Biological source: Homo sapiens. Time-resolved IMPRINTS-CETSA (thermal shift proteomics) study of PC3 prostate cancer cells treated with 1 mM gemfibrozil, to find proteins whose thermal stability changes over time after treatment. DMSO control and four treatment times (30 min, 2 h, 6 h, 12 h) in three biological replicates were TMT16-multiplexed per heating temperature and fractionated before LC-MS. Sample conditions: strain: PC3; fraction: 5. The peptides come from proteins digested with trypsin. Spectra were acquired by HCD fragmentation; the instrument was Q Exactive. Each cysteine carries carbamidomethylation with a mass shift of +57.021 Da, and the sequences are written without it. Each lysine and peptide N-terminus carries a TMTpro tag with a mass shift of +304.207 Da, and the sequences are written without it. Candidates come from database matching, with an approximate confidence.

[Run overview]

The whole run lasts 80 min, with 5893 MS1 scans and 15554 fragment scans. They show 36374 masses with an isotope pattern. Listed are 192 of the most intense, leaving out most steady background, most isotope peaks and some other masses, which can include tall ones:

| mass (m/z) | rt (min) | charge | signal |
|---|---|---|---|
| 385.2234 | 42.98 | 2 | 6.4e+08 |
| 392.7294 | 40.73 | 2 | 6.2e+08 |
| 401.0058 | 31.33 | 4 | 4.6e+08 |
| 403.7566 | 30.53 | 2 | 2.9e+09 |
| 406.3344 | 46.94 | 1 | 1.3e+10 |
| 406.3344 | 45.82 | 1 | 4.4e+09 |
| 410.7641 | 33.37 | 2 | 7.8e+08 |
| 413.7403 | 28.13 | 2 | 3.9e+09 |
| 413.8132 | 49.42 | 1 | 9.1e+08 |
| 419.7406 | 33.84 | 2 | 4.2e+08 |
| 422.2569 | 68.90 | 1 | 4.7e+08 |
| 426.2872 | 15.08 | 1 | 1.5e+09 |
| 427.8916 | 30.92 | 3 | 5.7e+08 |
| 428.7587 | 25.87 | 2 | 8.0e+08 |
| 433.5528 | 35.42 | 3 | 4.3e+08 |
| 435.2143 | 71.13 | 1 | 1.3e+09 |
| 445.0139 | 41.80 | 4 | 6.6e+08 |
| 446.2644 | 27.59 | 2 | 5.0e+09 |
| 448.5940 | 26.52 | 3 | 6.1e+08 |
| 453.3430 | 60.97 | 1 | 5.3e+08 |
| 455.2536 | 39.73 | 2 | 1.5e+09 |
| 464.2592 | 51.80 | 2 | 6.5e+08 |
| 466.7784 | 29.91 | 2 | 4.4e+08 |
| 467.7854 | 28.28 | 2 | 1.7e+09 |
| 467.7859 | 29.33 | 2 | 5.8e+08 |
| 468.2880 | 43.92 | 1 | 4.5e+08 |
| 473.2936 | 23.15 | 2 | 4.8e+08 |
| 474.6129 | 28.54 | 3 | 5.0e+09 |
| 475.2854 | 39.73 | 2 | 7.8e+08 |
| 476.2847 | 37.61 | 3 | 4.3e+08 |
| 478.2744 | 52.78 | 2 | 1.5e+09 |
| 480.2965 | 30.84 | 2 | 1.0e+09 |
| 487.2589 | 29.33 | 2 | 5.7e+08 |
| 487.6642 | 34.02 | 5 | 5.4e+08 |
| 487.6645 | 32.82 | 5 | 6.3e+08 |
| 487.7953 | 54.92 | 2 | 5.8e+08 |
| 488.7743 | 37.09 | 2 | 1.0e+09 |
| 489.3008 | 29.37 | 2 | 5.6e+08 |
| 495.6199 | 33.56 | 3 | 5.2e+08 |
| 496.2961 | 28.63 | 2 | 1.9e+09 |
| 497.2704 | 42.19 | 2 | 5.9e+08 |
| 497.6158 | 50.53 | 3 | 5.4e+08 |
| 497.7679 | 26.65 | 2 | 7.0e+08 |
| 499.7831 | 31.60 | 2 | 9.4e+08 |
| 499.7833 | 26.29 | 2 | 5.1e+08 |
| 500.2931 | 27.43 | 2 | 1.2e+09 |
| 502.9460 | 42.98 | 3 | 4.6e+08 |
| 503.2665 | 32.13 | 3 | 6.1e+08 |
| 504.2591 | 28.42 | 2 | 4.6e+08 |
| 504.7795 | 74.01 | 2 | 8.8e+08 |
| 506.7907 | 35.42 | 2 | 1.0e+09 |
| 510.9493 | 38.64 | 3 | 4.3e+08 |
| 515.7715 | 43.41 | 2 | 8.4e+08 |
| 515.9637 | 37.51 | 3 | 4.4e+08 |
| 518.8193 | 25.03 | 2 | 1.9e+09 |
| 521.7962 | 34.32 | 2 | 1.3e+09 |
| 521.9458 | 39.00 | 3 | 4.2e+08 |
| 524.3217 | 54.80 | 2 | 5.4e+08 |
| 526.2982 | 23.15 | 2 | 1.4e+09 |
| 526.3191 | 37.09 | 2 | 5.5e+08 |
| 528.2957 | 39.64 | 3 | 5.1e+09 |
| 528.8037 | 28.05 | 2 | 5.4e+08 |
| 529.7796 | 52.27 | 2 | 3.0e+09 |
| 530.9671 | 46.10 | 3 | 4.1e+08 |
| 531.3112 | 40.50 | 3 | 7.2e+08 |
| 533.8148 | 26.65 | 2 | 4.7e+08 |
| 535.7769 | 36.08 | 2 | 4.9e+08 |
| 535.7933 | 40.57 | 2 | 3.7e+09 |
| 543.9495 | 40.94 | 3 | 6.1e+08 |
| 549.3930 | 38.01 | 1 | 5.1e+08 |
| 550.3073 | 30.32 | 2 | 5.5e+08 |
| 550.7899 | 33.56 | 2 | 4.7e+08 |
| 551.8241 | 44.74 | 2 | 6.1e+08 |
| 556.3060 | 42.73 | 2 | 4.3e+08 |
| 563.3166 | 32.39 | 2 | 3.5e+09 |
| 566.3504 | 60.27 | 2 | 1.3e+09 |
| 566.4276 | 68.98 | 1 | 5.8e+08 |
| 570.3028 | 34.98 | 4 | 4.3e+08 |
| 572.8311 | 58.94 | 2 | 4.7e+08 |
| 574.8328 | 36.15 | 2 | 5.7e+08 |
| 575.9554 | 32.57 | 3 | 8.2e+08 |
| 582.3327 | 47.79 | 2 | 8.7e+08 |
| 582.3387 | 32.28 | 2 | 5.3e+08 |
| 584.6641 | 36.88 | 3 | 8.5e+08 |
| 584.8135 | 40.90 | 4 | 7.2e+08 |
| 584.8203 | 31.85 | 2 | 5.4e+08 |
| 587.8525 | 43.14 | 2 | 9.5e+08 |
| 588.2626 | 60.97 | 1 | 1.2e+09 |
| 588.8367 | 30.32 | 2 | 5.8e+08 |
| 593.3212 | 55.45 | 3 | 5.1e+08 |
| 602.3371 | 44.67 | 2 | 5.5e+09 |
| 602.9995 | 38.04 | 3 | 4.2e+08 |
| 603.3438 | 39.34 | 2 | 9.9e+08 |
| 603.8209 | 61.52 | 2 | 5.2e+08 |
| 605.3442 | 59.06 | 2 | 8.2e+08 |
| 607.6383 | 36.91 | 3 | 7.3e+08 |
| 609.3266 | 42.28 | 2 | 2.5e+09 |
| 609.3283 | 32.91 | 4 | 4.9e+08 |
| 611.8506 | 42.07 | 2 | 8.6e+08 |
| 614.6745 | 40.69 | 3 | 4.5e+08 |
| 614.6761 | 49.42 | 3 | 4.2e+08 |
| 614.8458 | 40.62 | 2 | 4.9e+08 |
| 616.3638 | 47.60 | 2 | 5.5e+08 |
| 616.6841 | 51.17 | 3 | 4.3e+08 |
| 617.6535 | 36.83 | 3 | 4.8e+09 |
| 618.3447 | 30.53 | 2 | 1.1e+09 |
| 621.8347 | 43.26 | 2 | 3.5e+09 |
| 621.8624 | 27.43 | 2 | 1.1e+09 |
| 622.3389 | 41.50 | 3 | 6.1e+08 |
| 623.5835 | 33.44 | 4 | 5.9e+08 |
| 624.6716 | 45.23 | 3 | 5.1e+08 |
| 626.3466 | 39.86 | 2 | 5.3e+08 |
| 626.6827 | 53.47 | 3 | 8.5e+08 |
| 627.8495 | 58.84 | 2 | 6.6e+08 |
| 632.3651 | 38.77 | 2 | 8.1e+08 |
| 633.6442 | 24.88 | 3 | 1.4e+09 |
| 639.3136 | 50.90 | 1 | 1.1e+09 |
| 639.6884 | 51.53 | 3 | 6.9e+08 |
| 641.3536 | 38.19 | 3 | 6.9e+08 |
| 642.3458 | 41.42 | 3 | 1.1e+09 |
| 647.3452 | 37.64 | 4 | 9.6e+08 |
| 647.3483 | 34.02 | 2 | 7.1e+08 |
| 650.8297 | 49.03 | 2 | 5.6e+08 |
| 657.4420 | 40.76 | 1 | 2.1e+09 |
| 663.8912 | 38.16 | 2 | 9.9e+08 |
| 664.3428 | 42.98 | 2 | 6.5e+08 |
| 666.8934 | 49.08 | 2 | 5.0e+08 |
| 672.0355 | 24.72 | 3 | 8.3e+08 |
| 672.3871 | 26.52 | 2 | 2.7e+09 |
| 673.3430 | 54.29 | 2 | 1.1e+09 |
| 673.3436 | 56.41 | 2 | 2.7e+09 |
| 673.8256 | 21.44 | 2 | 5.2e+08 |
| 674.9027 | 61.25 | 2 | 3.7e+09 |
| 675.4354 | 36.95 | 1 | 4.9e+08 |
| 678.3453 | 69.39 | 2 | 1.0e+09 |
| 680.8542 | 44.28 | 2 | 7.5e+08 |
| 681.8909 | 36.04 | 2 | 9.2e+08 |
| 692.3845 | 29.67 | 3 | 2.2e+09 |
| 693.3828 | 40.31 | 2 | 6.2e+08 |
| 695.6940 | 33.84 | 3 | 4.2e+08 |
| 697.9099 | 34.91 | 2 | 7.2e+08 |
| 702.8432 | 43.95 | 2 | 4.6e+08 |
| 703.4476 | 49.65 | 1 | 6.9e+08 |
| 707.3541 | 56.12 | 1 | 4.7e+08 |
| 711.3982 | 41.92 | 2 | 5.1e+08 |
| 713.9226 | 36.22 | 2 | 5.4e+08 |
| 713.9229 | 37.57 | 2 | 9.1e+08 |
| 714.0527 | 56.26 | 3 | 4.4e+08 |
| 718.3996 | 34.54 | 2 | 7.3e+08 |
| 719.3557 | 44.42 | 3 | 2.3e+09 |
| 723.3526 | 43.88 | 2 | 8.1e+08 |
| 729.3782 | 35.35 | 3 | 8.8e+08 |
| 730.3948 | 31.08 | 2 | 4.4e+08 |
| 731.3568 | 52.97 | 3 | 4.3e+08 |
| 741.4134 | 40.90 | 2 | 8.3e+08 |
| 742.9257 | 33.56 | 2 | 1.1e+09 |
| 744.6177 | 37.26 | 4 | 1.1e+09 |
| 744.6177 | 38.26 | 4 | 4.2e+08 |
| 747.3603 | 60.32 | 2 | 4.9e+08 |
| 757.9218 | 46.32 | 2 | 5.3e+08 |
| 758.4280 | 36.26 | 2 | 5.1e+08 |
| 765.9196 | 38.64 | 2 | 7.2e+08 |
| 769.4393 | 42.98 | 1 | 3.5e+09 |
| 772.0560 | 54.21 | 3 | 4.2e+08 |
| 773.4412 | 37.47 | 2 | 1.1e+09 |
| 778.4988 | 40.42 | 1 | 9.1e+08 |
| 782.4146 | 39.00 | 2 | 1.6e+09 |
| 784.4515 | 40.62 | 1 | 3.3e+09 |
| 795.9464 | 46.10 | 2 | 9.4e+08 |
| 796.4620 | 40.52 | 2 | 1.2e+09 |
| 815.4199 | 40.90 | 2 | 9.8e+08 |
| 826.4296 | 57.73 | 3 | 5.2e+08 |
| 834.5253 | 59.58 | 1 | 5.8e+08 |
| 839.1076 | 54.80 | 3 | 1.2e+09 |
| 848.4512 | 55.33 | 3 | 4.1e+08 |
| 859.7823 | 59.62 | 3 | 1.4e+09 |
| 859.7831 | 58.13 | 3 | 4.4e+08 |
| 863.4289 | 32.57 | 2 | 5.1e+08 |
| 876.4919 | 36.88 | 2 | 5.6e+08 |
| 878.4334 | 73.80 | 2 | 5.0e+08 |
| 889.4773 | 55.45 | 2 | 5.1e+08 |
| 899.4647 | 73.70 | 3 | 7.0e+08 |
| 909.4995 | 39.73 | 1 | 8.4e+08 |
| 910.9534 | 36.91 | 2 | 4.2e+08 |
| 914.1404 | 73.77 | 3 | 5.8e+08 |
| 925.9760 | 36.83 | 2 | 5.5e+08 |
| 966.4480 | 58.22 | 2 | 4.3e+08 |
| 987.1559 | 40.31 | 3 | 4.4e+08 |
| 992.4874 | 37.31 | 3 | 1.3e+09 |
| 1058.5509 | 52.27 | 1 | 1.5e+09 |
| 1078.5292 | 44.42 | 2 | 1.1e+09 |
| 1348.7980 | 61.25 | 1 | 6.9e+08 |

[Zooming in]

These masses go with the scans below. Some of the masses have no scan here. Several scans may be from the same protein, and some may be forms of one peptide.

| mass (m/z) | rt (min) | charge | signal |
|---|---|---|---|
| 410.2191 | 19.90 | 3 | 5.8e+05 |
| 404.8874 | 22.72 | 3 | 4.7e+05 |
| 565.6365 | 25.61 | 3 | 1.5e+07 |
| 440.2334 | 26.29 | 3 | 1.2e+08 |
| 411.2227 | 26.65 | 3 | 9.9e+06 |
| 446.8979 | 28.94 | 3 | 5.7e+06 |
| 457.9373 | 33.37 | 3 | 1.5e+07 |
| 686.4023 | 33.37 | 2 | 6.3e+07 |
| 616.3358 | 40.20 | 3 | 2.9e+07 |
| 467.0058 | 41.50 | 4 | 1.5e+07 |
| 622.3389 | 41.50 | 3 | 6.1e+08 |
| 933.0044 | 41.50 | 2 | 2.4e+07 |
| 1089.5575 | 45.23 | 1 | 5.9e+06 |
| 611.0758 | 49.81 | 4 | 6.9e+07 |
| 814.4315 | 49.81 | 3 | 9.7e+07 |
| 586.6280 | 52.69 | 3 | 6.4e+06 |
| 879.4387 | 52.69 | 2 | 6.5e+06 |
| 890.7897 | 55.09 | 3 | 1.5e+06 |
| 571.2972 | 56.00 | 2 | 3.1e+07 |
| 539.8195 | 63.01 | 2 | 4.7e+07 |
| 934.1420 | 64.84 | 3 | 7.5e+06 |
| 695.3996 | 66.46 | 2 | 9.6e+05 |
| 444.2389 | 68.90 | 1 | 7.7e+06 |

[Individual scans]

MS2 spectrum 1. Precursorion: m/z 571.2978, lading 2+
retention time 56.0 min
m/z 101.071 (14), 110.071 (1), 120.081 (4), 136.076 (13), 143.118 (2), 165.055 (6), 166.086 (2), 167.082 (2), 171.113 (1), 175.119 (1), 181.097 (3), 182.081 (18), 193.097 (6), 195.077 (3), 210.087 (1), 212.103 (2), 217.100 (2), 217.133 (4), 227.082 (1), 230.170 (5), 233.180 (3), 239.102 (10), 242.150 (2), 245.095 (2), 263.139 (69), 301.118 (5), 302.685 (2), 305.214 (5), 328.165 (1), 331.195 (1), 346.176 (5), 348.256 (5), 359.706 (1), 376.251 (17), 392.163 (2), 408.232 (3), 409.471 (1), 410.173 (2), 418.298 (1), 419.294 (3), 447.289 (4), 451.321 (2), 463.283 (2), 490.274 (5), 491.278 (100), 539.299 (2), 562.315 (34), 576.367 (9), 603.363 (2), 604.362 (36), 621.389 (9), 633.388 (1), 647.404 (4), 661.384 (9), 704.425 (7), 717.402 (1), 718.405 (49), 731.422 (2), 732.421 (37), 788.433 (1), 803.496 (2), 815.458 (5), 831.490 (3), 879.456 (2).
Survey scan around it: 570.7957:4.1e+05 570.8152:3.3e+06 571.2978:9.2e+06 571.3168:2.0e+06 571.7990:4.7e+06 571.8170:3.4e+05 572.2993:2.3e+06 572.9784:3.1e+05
Match: ADIQM[Oxidation]PF, 99%
Source protein: CD166 antigen (ALCAM, Q13740)
Matched peaks:
y1: 166.086
y2: 263.139
y3: 410.173
b1: 376.251
b2: 491.278
b3: 604.362
b4: 732.421
b5: 879.456
y3-64: 346.176
y3-18: 392.163
b5-64: 815.458
a1: 348.256
a2: 463.283
a3: 576.367
a4: 704.425
precursor-64^2: 539.299
internal M[Oxidation]P-28: 217.100
internal IQ: 242.150
internal M[Oxidation]P: 245.095
imm Q: 101.071
imm F: 120.081
intact tag: 305.214

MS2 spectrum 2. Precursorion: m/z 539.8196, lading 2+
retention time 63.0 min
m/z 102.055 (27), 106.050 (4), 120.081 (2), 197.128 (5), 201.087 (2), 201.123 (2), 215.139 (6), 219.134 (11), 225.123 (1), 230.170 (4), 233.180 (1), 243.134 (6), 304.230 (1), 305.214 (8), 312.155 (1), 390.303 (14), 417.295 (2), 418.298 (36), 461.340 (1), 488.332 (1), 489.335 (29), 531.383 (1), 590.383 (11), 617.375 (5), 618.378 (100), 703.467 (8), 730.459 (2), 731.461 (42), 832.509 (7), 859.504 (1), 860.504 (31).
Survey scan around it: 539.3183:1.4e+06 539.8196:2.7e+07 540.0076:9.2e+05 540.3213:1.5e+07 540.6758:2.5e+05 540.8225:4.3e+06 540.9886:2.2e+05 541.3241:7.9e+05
Match: IAELEIS, 75%
Source protein: CTP synthase 2 (CTPS2, Q9NRF8) (or a close relative), if the peptide is right
Matched peaks:
y1: 106.050
y2: 219.134
b1: 418.298
b2: 489.335
b3: 618.378
b4: 731.461
b5: 860.504
y2-18: 201.123
a1: 390.303
a2: 461.340
a3: 590.383
a4: 703.467
a5: 832.509
internal AE: 201.087
internal EL-28: 215.139
internal EL-18: 225.123
internal EL: 243.134
imm E: 102.055
intact tag: 305.214

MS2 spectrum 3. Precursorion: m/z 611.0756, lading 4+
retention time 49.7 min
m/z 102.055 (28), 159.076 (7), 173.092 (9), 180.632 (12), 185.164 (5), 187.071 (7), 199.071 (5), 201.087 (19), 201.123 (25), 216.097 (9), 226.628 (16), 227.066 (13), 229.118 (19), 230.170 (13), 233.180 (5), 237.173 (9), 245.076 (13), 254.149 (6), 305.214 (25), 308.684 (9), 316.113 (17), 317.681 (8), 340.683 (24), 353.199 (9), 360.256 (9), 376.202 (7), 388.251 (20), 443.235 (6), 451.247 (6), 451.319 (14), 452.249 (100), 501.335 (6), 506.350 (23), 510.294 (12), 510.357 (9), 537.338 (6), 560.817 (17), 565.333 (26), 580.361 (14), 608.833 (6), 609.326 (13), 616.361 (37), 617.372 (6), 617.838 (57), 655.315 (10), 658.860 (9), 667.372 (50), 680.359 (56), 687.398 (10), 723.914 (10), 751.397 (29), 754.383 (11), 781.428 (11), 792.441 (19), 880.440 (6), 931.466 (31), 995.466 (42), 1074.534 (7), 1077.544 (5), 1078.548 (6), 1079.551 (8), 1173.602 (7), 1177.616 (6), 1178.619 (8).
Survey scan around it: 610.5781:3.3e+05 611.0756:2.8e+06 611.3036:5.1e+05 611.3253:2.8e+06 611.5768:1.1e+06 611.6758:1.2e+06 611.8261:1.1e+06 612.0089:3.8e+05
Match: M[Oxidation]LDAEDIVNTARPDEK, 99%
Source protein: Alpha-actinin-4 (ACTN4, O43707)
Matched peaks:
y1: 451.319
y2: 580.361
y4: 792.441
y6^2: 510.294
y7^2: 560.817
y8^2: 617.838
y9^2: 667.372
y10^2: 723.914
y11^2: 781.428
b1: 452.249
b2: 565.333
b3: 680.359
b4: 751.397
b5: 880.440
b6: 995.466
b14^2: 931.466
y8-18^2: 608.833
y8-17^2: 609.326
y9-17^2: 658.860
b2-64: 501.335
b3-64: 616.361
b4-64: 687.398
a2: 537.338
internal DA-28: 159.076
internal TA: 173.092
internal DA: 187.071
internal AE: 201.087
internal LD-28: 201.123
internal NT: 216.097
internal ED-18: 227.066
internal LD: 229.118
internal ED: 245.076
internal DAE: 316.113
internal NTAR: 443.235
imm E: 102.055
intact tag: 305.214

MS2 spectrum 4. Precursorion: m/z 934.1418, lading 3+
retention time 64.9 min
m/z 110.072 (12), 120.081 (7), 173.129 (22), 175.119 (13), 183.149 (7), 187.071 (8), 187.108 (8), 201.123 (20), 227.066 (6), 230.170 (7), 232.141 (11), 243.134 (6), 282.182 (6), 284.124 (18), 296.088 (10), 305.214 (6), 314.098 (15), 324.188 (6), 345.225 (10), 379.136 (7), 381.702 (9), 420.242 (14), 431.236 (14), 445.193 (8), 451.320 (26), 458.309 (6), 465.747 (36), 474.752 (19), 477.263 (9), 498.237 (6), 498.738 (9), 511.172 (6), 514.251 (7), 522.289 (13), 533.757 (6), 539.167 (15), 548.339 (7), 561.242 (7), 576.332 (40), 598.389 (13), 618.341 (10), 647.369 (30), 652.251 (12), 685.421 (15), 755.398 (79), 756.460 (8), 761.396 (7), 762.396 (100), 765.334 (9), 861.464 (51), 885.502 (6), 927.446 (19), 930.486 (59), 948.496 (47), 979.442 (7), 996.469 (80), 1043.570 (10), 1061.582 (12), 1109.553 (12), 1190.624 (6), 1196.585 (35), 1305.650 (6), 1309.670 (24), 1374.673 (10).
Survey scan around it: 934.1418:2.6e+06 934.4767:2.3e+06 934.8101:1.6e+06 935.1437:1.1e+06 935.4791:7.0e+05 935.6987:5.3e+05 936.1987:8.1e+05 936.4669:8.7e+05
Match: DGVADVSIEDSVISLS[Dehydrated]GDHCIIGR, 90%
Source protein: Superoxide dismutase [Cu-Zn] (SOD1, P00441)
Matched peaks:
y1: 175.119
y2: 232.141
y3: 345.225
y4: 458.309
y5: 618.341
y6: 755.398
y8: 927.446
y9: 996.469
y9^2: 498.738
y10: 1109.553
y11: 1196.585
y12: 1309.670
b1: 420.242
b2: 477.263
b3: 576.332
b4: 647.369
b5: 762.396
b6: 861.464
b7: 948.496
b8: 1061.582
b9: 1190.624
b10: 1305.650
y9-17: 979.442
b7-18: 930.486
b8-18: 1043.570
b11-18: 1374.673
a3: 548.339
internal SI-28: 173.129
internal AD: 187.071
internal VS: 187.108
internal SI: 201.123
internal IE: 243.134
internal S[Dehydrated]GDH: 379.136
internal SIED: 445.193
imm H: 110.072
intact tag: 305.214

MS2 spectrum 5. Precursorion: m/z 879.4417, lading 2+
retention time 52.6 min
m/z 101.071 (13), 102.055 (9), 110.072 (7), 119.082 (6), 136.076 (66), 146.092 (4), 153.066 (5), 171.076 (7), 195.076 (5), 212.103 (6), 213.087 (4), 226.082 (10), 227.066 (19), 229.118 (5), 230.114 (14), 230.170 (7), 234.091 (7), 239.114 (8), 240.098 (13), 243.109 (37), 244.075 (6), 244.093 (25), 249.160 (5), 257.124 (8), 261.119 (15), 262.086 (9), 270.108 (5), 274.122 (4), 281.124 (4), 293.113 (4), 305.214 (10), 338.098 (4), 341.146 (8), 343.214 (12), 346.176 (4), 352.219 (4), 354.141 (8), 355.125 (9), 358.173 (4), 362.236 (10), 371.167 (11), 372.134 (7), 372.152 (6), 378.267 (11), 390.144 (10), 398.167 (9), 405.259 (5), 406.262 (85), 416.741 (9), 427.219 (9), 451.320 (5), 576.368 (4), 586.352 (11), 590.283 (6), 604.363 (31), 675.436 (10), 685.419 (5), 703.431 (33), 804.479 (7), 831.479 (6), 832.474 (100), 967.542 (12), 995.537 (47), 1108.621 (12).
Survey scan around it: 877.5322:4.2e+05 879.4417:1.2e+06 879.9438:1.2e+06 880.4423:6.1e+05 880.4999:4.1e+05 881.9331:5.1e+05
Match: TPTVEYICTQQN, 99%
Source protein: Calcium-binding protein 39 (CAB39, Q9Y376)
Matched peaks:
y2: 261.119
b1: 406.262
b3: 604.363
b4: 703.431
b5: 832.474
b6: 995.537
b7: 1108.621
y2-18: 243.109
y2-17: 244.093
y3-18: 371.167
y3-17: 372.152
b3-18: 586.352
b4-18: 685.419
a1: 378.267
a3: 576.368
a4: 675.436
a5: 804.479
a6: 967.542
internal TQ-18: 212.103
internal VE: 229.118
internal TQ: 230.114
internal CT-28: 234.091
internal CT-18: 244.075
internal QQ: 257.124
internal CT: 262.086
internal IC: 274.122
internal EY: 293.113
internal TQQ: 358.173
internal CTQ-18: 372.134
internal CTQ: 390.144
internal PTVE: 427.219
internal PTVEY: 590.283
imm Q: 101.071
imm E: 102.055
imm Y: 136.076
intact tag: 305.214

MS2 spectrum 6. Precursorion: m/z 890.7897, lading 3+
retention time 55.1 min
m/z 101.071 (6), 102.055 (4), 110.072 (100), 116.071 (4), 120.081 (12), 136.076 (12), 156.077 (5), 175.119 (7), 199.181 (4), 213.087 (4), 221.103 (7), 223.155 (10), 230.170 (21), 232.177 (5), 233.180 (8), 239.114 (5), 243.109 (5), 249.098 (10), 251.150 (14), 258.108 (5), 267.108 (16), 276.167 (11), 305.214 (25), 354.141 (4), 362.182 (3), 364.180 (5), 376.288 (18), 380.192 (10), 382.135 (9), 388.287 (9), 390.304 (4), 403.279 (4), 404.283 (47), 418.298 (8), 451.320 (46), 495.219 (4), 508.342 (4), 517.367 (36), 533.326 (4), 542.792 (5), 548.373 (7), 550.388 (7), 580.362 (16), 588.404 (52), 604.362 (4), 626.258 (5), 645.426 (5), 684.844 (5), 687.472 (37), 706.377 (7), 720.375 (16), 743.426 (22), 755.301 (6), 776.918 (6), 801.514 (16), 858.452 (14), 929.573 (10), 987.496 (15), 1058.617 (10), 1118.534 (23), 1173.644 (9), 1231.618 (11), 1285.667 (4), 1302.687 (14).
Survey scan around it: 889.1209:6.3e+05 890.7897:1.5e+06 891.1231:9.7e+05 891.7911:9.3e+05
Match: VLAVNQEN[Deamidated]EHLMEDYEK, 99%
Source protein: Alpha-actinin-4 (ACTN4, O43707)
Matched peaks:
y1: 451.320
y2: 580.362
y3: 743.426
y4: 858.452
y5: 987.496
y6: 1118.534
y7: 1231.618
y8^2: 684.844
b1: 404.283
b2: 517.367
b3: 588.404
b4: 687.472
b5: 801.514
b6: 929.573
b7: 1058.617
b8: 1173.644
b9: 1302.687
b10^2: 720.375
b11^2: 776.918
b9-17: 1285.667
a1: 376.288
internal HL-28: 223.155
internal EH-28: 239.114
internal NQ: 243.109
internal EH-18: 249.098
internal HL: 251.150
internal QE: 258.108
internal EH: 267.108
internal EHL-18: 362.182
internal EHL: 380.192
internal N[Deamidated]EH: 382.135
internal N[Deamidated]EHL: 495.219
imm Q: 101.071
imm E: 102.055
imm H: 110.072
imm Y: 136.076
intact tag: 305.214

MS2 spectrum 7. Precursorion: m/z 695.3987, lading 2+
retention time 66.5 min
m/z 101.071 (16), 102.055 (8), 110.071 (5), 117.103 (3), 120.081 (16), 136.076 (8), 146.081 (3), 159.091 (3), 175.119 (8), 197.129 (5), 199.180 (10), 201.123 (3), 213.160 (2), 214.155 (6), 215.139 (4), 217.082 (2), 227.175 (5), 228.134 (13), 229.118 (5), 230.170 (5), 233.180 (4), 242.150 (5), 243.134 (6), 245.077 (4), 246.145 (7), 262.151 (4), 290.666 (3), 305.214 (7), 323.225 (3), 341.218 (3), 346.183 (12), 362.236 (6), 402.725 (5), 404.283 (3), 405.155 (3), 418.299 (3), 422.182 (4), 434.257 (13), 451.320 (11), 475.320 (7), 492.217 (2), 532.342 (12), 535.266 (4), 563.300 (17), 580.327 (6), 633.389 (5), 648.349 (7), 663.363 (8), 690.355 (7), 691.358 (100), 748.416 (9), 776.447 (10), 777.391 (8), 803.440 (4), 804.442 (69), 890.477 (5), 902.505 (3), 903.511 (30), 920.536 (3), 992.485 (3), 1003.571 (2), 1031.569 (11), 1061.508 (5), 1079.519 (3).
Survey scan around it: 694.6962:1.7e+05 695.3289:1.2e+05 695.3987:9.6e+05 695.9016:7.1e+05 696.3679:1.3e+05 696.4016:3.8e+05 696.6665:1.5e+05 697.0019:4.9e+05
Match: EEQIVQLLN, 99%
Source protein: ATP-dependent DNA/RNA helicase DHX36 (DHX36, Q9H2U1)
Matched peaks:
y2: 246.145
b1: 434.257
b2: 563.300
b3: 691.358
b4: 804.442
b5: 903.511
b6: 1031.569
y2-18: 228.134
y2-17: 229.118
y3-18: 341.218
a3: 663.363
a4: 776.447
a6: 1003.571
internal LL-28: 199.180
internal IV: 213.160
internal QI-28: 214.155
internal LL: 227.175
internal QI: 242.150
imm Q: 101.071
imm E: 102.055
intact tag: 305.214

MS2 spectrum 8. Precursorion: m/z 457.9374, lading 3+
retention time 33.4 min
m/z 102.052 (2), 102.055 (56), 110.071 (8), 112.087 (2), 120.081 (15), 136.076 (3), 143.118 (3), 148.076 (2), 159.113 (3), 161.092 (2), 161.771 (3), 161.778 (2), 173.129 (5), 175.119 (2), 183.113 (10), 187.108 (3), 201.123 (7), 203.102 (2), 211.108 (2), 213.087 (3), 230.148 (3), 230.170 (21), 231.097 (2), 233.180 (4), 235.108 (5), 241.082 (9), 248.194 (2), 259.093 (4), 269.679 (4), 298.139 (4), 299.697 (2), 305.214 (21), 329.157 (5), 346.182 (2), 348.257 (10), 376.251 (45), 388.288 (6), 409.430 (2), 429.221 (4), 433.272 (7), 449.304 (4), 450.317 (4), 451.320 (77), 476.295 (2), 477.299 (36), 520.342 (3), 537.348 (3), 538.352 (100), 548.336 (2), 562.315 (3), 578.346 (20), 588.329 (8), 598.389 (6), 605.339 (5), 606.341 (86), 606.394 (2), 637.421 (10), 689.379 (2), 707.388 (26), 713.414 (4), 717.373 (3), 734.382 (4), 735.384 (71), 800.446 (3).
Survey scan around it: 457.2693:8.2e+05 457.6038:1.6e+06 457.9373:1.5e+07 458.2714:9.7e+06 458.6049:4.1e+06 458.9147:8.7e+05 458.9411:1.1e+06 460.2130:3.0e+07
Match: ATEEVSK, 95%
Source protein: Calcium-binding protein 39 (CAB39, Q9Y376)
Matched peaks:
y1: 451.320
y2: 538.352
y2^2: 269.679
y3: 637.421
b1: 376.251
b2: 477.299
b3: 606.341
b4: 735.384
y2-18: 520.342
b3-18: 588.329
b4-18: 717.373
a1: 348.257
a2: 449.304
a3: 578.346
a4: 707.388
internal VS-28: 159.113
internal VS: 187.108
internal TE-28: 203.102
internal TE-18: 213.087
internal TE: 231.097
internal EE-18: 241.082
internal EE: 259.093
imm E: 102.055
intact tag: 305.214

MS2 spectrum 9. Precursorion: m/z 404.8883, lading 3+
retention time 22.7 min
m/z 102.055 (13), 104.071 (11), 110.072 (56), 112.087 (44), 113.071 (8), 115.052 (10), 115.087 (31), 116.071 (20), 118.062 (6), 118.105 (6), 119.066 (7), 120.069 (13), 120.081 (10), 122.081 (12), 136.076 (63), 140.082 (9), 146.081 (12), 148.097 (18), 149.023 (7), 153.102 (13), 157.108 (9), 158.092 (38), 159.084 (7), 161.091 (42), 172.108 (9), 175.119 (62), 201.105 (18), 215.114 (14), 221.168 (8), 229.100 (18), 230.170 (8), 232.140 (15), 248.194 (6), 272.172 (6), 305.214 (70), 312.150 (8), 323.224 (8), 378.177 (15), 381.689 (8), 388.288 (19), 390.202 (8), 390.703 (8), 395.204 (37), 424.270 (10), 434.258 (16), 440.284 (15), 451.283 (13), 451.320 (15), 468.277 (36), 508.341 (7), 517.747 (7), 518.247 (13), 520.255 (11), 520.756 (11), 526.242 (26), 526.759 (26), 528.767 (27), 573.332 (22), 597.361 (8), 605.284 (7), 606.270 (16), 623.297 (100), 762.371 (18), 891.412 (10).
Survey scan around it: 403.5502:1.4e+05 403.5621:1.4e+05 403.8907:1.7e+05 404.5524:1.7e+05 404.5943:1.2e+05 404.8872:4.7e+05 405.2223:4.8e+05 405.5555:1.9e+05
Match: ERPMYGR, 99%
Source protein: Emerin (EMD, P50402)
Matched peaks:
y1: 175.119
y2: 232.140
y3: 395.204
y4: 526.242
y5: 623.297
y5^2: 312.150
y6^2: 390.202
b1: 434.258
y1-18: 157.108
y1-17: 158.092
y2-17: 215.114
y3-17: 378.177
y5-17: 606.270
y6-17: 762.371
y6-17^2: 381.689
b2-17: 573.332
imm E: 102.055
imm R-17: 112.087
imm Y: 136.076
intact tag: 305.214

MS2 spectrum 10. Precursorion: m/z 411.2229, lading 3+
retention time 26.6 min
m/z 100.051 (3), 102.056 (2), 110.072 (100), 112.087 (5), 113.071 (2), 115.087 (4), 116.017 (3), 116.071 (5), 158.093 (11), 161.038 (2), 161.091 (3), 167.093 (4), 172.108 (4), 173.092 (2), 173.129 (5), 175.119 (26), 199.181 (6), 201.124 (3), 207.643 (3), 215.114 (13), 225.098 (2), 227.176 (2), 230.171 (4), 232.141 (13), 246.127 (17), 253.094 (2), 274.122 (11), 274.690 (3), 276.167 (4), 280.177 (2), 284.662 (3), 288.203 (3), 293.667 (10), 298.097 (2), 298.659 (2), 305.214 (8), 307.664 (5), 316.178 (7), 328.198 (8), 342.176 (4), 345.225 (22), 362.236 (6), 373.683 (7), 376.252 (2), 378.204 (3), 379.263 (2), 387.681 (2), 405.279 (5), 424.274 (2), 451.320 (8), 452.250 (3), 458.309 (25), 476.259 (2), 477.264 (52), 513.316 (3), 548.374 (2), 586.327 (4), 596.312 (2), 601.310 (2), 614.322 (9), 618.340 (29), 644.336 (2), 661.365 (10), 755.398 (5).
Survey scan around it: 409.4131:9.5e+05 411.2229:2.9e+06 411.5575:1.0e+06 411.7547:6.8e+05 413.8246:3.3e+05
Relative to scan 4, the neutral mass is about 1568.76 Da lighter. Shared peaks include that scan's y1, y2, y3, y4, y5 and y6.
Match: GDHCIIGR, 99%
Source protein: Superoxide dismutase [Cu-Zn] (SOD1, P00441)
Matched peaks:
y1: 175.119
y2: 232.141
y3: 345.225
y4: 458.309
y5: 618.340
y6: 755.398
y6^2: 378.204
b1: 362.236
b2: 477.264
b3: 614.322
b3^2: 307.664
b4^2: 387.681
y1-17: 158.093
y2-17: 215.114
y3-17: 328.198
y5-17: 601.310
b3-18: 596.312
b3-18^2: 298.659
a3: 586.327
internal II-28: 199.181
internal DH-28: 225.098
internal II: 227.176
internal CI-28: 246.127
internal DH: 253.094
internal CI: 274.122
internal HC: 298.097
imm H: 110.072
imm R-17: 112.087
intact tag: 305.214

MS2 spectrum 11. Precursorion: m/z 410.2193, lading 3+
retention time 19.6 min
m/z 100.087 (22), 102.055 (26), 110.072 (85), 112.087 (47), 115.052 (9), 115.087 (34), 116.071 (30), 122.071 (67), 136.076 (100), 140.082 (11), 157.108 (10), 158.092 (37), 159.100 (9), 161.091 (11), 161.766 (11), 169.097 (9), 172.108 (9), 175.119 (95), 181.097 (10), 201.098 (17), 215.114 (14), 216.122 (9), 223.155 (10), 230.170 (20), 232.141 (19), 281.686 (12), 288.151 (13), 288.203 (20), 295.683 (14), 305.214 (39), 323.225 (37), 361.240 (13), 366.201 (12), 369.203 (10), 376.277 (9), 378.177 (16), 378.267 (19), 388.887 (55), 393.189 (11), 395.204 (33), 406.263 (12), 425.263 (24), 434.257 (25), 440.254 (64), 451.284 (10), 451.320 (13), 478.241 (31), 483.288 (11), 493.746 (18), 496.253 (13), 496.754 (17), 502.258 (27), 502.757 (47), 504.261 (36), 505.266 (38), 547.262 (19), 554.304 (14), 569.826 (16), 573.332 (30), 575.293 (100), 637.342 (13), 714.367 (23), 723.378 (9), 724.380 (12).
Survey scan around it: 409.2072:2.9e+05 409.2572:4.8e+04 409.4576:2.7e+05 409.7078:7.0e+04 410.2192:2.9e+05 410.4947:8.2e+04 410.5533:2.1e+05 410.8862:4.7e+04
Compared with scan 9, this peptide measures about 15.99 Da heavier. The peaks in common include scan 9's b1, y1, y2 and y3.
Match: ERPM[Oxidation]YGR, 98%
Source protein: Emerin (EMD, P50402)
Matched peaks:
y1: 175.119
y2: 232.141
y3: 395.204
b1: 434.257
b2^2: 295.683
y1-18: 157.108
y1-17: 158.092
y2-17: 215.114
y3-17: 378.177
y4-64: 478.241
y5-64: 575.293
b2-17: 573.332
a1: 406.263
precursor-64^3: 388.887
imm E: 102.055
imm R-17: 112.087
imm Y: 136.076
intact tag: 305.214

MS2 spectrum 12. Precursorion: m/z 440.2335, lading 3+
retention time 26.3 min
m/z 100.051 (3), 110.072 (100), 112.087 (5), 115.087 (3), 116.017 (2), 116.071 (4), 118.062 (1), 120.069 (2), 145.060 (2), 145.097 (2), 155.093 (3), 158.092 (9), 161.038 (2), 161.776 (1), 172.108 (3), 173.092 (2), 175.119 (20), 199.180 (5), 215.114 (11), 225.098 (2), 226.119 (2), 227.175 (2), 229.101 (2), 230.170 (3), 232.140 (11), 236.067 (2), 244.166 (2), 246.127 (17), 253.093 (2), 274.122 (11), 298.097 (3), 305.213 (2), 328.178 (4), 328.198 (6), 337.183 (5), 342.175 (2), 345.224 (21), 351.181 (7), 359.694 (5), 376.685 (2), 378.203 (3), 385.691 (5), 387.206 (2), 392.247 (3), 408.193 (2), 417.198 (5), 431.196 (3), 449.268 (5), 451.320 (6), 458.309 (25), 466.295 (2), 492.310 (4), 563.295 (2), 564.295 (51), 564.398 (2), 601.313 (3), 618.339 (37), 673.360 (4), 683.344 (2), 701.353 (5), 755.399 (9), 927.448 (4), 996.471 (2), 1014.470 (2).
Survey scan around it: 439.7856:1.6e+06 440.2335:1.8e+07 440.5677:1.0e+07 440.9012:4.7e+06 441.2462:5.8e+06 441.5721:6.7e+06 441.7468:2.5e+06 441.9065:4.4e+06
Compared with scan 10, the neutral mass is about 87.03 Da heavier. The peaks in common include scan 10's y1, y2, y3, y4, y5, y6 and y6^2. Shifted by that mass, divided by the ion's charge: that scan's b1 to 449.268 (b2 here), b2 to 564.295 (b3 here), b3 to 701.353 (b4 here), b3^2 to 351.181 (b4^2 here), b4^2 to 431.196 (b5^2 here).
Match: SGDHCIIGR, 99%
Source protein: Superoxide dismutase [Cu-Zn] (SOD1, P00441)
Matched peaks:
y1: 175.119
y2: 232.140
y3: 345.224
y4: 458.309
y5: 618.339
y6: 755.399
y6^2: 378.203
y8: 927.448
b1: 392.247
b2: 449.268
b3: 564.295
b4: 701.353
b4^2: 351.181
b5^2: 431.196
y1-17: 158.092
y2-17: 215.114
y3-17: 328.198
y5-17: 601.313
b4-18: 683.344
b4-18^2: 342.175
a4: 673.360
internal II-28: 199.180
internal DH-28: 225.098
internal II: 227.175
internal CI-28: 246.127
internal DH: 253.093
internal CI: 274.122
internal HC: 298.097
internal CII: 387.206
imm H: 110.072
imm R-17: 112.087
intact tag: 305.213

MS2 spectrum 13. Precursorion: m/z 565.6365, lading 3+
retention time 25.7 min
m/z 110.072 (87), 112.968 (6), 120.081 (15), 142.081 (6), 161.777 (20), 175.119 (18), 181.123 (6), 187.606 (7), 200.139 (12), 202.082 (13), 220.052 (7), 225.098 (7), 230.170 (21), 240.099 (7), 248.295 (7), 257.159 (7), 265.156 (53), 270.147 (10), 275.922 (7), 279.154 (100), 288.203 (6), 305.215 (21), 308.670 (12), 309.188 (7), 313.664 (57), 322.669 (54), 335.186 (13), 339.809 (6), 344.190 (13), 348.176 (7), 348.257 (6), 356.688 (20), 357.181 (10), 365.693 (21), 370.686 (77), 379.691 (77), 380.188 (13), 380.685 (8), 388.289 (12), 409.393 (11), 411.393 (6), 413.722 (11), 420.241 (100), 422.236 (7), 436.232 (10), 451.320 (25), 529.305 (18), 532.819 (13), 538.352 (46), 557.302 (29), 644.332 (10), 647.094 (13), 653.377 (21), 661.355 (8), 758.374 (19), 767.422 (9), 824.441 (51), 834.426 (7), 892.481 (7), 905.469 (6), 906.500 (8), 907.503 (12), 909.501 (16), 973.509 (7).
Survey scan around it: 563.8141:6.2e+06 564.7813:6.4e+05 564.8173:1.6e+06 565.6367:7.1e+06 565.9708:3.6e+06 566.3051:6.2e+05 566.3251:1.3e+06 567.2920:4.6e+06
Match: DHSNIGNDSK, 99%
Source protein: Dual specificity calcium/calmodulin-dependent 3',5'-cyclic nucleotide phosphodiesterase 1C (PDE1C, Q14123)
Matched peaks:
y1: 451.320
y2: 538.352
y3: 653.377
y4: 767.422
y5: 824.441
b1: 420.241
b2: 557.302
b2^2: 279.154
b3: 644.332
b3^2: 322.669
b4: 758.374
b4^2: 379.691
b5^2: 436.232
b2-18^2: 270.147
b3-18^2: 313.664
b4-18^2: 370.686
a2: 529.305
internal SN: 202.082
internal HS: 225.098
imm H: 110.072
intact tag: 305.215

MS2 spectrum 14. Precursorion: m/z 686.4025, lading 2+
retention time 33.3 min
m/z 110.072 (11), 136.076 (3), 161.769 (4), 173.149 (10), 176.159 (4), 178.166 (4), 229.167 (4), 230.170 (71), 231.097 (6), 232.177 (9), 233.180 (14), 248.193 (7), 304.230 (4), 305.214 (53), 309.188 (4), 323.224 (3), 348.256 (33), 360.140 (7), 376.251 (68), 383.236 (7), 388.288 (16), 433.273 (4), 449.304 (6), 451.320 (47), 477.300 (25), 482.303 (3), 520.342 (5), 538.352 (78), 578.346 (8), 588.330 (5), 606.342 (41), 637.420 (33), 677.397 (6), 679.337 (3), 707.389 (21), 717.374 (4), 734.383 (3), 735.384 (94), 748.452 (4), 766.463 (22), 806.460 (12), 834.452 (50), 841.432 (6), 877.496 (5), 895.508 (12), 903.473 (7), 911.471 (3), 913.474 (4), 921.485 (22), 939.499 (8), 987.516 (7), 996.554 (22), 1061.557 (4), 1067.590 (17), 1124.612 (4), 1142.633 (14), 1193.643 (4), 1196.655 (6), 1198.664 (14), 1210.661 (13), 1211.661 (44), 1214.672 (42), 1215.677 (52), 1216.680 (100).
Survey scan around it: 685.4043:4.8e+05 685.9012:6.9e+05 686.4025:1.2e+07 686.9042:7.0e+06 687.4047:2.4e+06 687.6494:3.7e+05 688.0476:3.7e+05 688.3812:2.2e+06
The same neutral mass as scan 8, at another charge and at about the same time. The peaks in common include that scan's b1, b2, b3, b4, y1, y2 and y3.
Match: ATEEVSK, 99%
Source protein: Calcium-binding protein 39 (CAB39, Q9Y376)
Matched peaks:
y1: 451.320
y2: 538.352
y3: 637.420
y4: 766.463
y5: 895.508
y6: 996.554
b1: 376.251
b2: 477.300
b3: 606.342
b4: 735.384
b5: 834.452
b6: 921.485
y2-18: 520.342
y4-18: 748.452
y5-18: 877.496
b3-18: 588.330
b4-18: 717.374
b6-18: 903.473
a1: 348.256
a2: 449.304
a3: 578.346
a4: 707.389
a5: 806.460
precursor-18^2: 677.397
internal TE: 231.097
internal TEE: 360.140
intact tag: 305.214

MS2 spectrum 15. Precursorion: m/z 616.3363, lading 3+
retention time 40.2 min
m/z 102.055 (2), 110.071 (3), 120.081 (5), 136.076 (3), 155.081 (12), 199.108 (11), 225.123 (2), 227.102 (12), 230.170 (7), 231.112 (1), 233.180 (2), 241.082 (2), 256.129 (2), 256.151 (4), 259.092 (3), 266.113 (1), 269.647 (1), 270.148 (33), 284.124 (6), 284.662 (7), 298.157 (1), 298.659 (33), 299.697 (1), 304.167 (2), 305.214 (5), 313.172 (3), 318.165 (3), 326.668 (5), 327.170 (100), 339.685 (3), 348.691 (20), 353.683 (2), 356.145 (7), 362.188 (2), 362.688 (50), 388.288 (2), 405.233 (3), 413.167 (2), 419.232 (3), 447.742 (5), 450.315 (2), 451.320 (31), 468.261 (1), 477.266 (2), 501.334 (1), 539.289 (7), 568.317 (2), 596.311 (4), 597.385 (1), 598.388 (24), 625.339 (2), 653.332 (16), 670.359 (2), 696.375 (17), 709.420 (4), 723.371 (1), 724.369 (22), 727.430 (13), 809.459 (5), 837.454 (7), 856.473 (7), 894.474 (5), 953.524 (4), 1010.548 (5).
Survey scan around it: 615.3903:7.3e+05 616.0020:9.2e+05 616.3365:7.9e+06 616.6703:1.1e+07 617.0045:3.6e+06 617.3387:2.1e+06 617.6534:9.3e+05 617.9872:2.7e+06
Match: D[Dehydrated]HGGALGPEEFK, 90%
Source protein: Alpha-actinin-4 (ACTN4, O43707)
Matched peaks:
y1: 451.320
y2: 598.388
y2^2: 299.697
y3: 727.430
y4: 856.473
y5: 953.524
y5^2: 477.266
y6: 1010.548
b2: 539.289
b2^2: 270.148
b3: 596.311
b3^2: 298.659
b4: 653.332
b4^2: 327.170
b5: 724.369
b5^2: 362.688
b6: 837.454
b6^2: 419.232
b7: 894.474
b7^2: 447.742
y3-18: 709.420
y5-18^2: 468.261
b4-18^2: 318.165
b5-18^2: 353.683
a3: 568.317
a4: 625.339
a5: 696.375
a6: 809.459
internal GP: 155.081
internal PE-28: 199.108
internal PE: 227.102
internal EE-18: 241.082
internal EE: 259.092
internal GPE-18: 266.113
internal GPE: 284.124
internal PEE: 356.145
internal GPEE: 413.167
imm E: 102.055
imm H: 110.071
imm F: 120.081
intact tag: 305.214

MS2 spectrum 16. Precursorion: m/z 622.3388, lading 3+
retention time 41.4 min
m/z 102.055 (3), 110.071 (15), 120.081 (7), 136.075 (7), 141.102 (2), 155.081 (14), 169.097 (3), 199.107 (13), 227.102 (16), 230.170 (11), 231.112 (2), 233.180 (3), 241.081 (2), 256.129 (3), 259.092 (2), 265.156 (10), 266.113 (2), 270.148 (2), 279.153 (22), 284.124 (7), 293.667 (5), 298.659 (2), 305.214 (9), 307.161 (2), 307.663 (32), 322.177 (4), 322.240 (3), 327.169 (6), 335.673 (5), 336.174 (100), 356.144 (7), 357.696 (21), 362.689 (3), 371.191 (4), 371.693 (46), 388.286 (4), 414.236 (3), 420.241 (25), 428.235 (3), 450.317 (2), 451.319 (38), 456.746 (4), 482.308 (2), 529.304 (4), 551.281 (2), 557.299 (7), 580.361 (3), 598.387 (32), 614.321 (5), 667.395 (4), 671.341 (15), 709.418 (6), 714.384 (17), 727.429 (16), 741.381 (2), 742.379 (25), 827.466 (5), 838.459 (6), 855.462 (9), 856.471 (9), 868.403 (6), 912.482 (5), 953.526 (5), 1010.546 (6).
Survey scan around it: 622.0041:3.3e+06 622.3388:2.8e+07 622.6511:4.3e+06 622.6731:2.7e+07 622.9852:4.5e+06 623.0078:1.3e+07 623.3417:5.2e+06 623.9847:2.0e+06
Compared with scan 15, this peptide measures about 18.01 Da heavier. Shared peaks include that scan's y1, y2, y3, y4, y5 and y6. Moved by the same mass, divided by the ion's charge: that scan's b2 to 557.299, b2^2 to 279.153, b3 to 614.321, b3^2 to 307.663, b4 to 671.341.
Match: DHGGALGPEEFK, 99%
Source protein: Alpha-actinin-4 (ACTN4, O43707)
Matched peaks:
y1: 451.319
y2: 598.387
y3: 727.429
y4: 856.471
y5: 953.526
y6: 1010.546
b1: 420.241
b2: 557.299
b2^2: 279.153
b3: 614.321
b3^2: 307.663
b4: 671.341
b4^2: 336.174
b5: 742.379
b5^2: 371.693
b6: 855.462
b6^2: 428.235
b7: 912.482
b7^2: 456.746
y3-18: 709.418
y4-18: 838.459
y11-18^2: 714.384
b2-18^2: 270.148
b3-18^2: 298.659
b4-18^2: 327.169
b5-18^2: 362.689
a2: 529.304
a6: 827.466
internal GP: 155.081
internal PE-28: 199.107
internal PE: 227.102
internal EE-18: 241.081
internal EE: 259.092
internal GPE-18: 266.113
internal GPE: 284.124
internal PEE: 356.144
imm E: 102.055
imm H: 110.071
imm F: 120.081
intact tag: 305.214

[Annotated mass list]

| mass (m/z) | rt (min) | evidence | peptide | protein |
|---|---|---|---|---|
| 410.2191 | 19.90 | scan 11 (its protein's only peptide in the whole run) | ERPM[Oxidation]YGR | EMD (rests on one peptide) |
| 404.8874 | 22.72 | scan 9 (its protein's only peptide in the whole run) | ERPMYGR | EMD (rests on one peptide) |
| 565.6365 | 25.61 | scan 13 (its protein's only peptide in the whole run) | DHSNIGNDSK | PDE1C (rests on one peptide) |
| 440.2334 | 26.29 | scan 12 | SGDHCIIGR | SOD1 |
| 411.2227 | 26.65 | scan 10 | GDHCIIGR | SOD1 |
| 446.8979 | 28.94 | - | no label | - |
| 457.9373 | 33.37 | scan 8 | ATEEVSK | CAB39 |
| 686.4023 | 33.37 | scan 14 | ATEEVSK | CAB39 |
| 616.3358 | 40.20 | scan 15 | D[Dehydrated]HGGALGPEEFK | ACTN4 |
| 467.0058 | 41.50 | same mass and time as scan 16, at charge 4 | DHGGALGPEEFK | ACTN4 |
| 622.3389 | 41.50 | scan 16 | DHGGALGPEEFK | ACTN4 |
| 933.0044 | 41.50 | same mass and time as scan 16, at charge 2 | DHGGALGPEEFK | ACTN4 |
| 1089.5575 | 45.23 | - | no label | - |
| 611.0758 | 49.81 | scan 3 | M[Oxidation]LDAEDIVNTARPDEK | ACTN4 |
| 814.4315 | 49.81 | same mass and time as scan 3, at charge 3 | M[Oxidation]LDAEDIVNTARPDEK | ACTN4 |
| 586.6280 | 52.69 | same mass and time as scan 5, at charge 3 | TPTVEYICTQQN | CAB39 |
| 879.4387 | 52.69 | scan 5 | TPTVEYICTQQN | CAB39 |
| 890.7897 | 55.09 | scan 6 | VLAVNQEN[Deamidated]EHLMEDYEK | ACTN4 |
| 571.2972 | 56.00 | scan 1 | ADIQM[Oxidation]PF | ALCAM |
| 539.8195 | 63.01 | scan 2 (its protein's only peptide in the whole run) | IAELEIS (uncertain) | CTPS2 (or a close relative), if the peptide is right (rests on one peptide) |
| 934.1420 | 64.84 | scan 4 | DGVADVSIEDSVISLS[Dehydrated]GDHCIIGR | SOD1 |
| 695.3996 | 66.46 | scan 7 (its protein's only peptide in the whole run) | EEQIVQLLN | DHX36 (rests on one peptide) |
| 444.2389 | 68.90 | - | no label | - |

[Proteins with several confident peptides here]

- Scans 3, 6, 15 and 16: 3 peptides of Alpha-actinin-4 (ACTN4, O43707). These scans cover residues 240-255, 284-300 and 780-791 of its 911 residues.
- Scans 4, 10 and 12: 3 peptides of Superoxide dismutase [Cu-Zn] (SOD1, P00441). These scans cover residues 93-116 of its 154 residues.
- Scans 5, 8 and 14: 2 peptides of Calcium-binding protein 39 (CAB39, Q9Y376). These scans cover residues 39-45 and 114-125 of its 341 residues.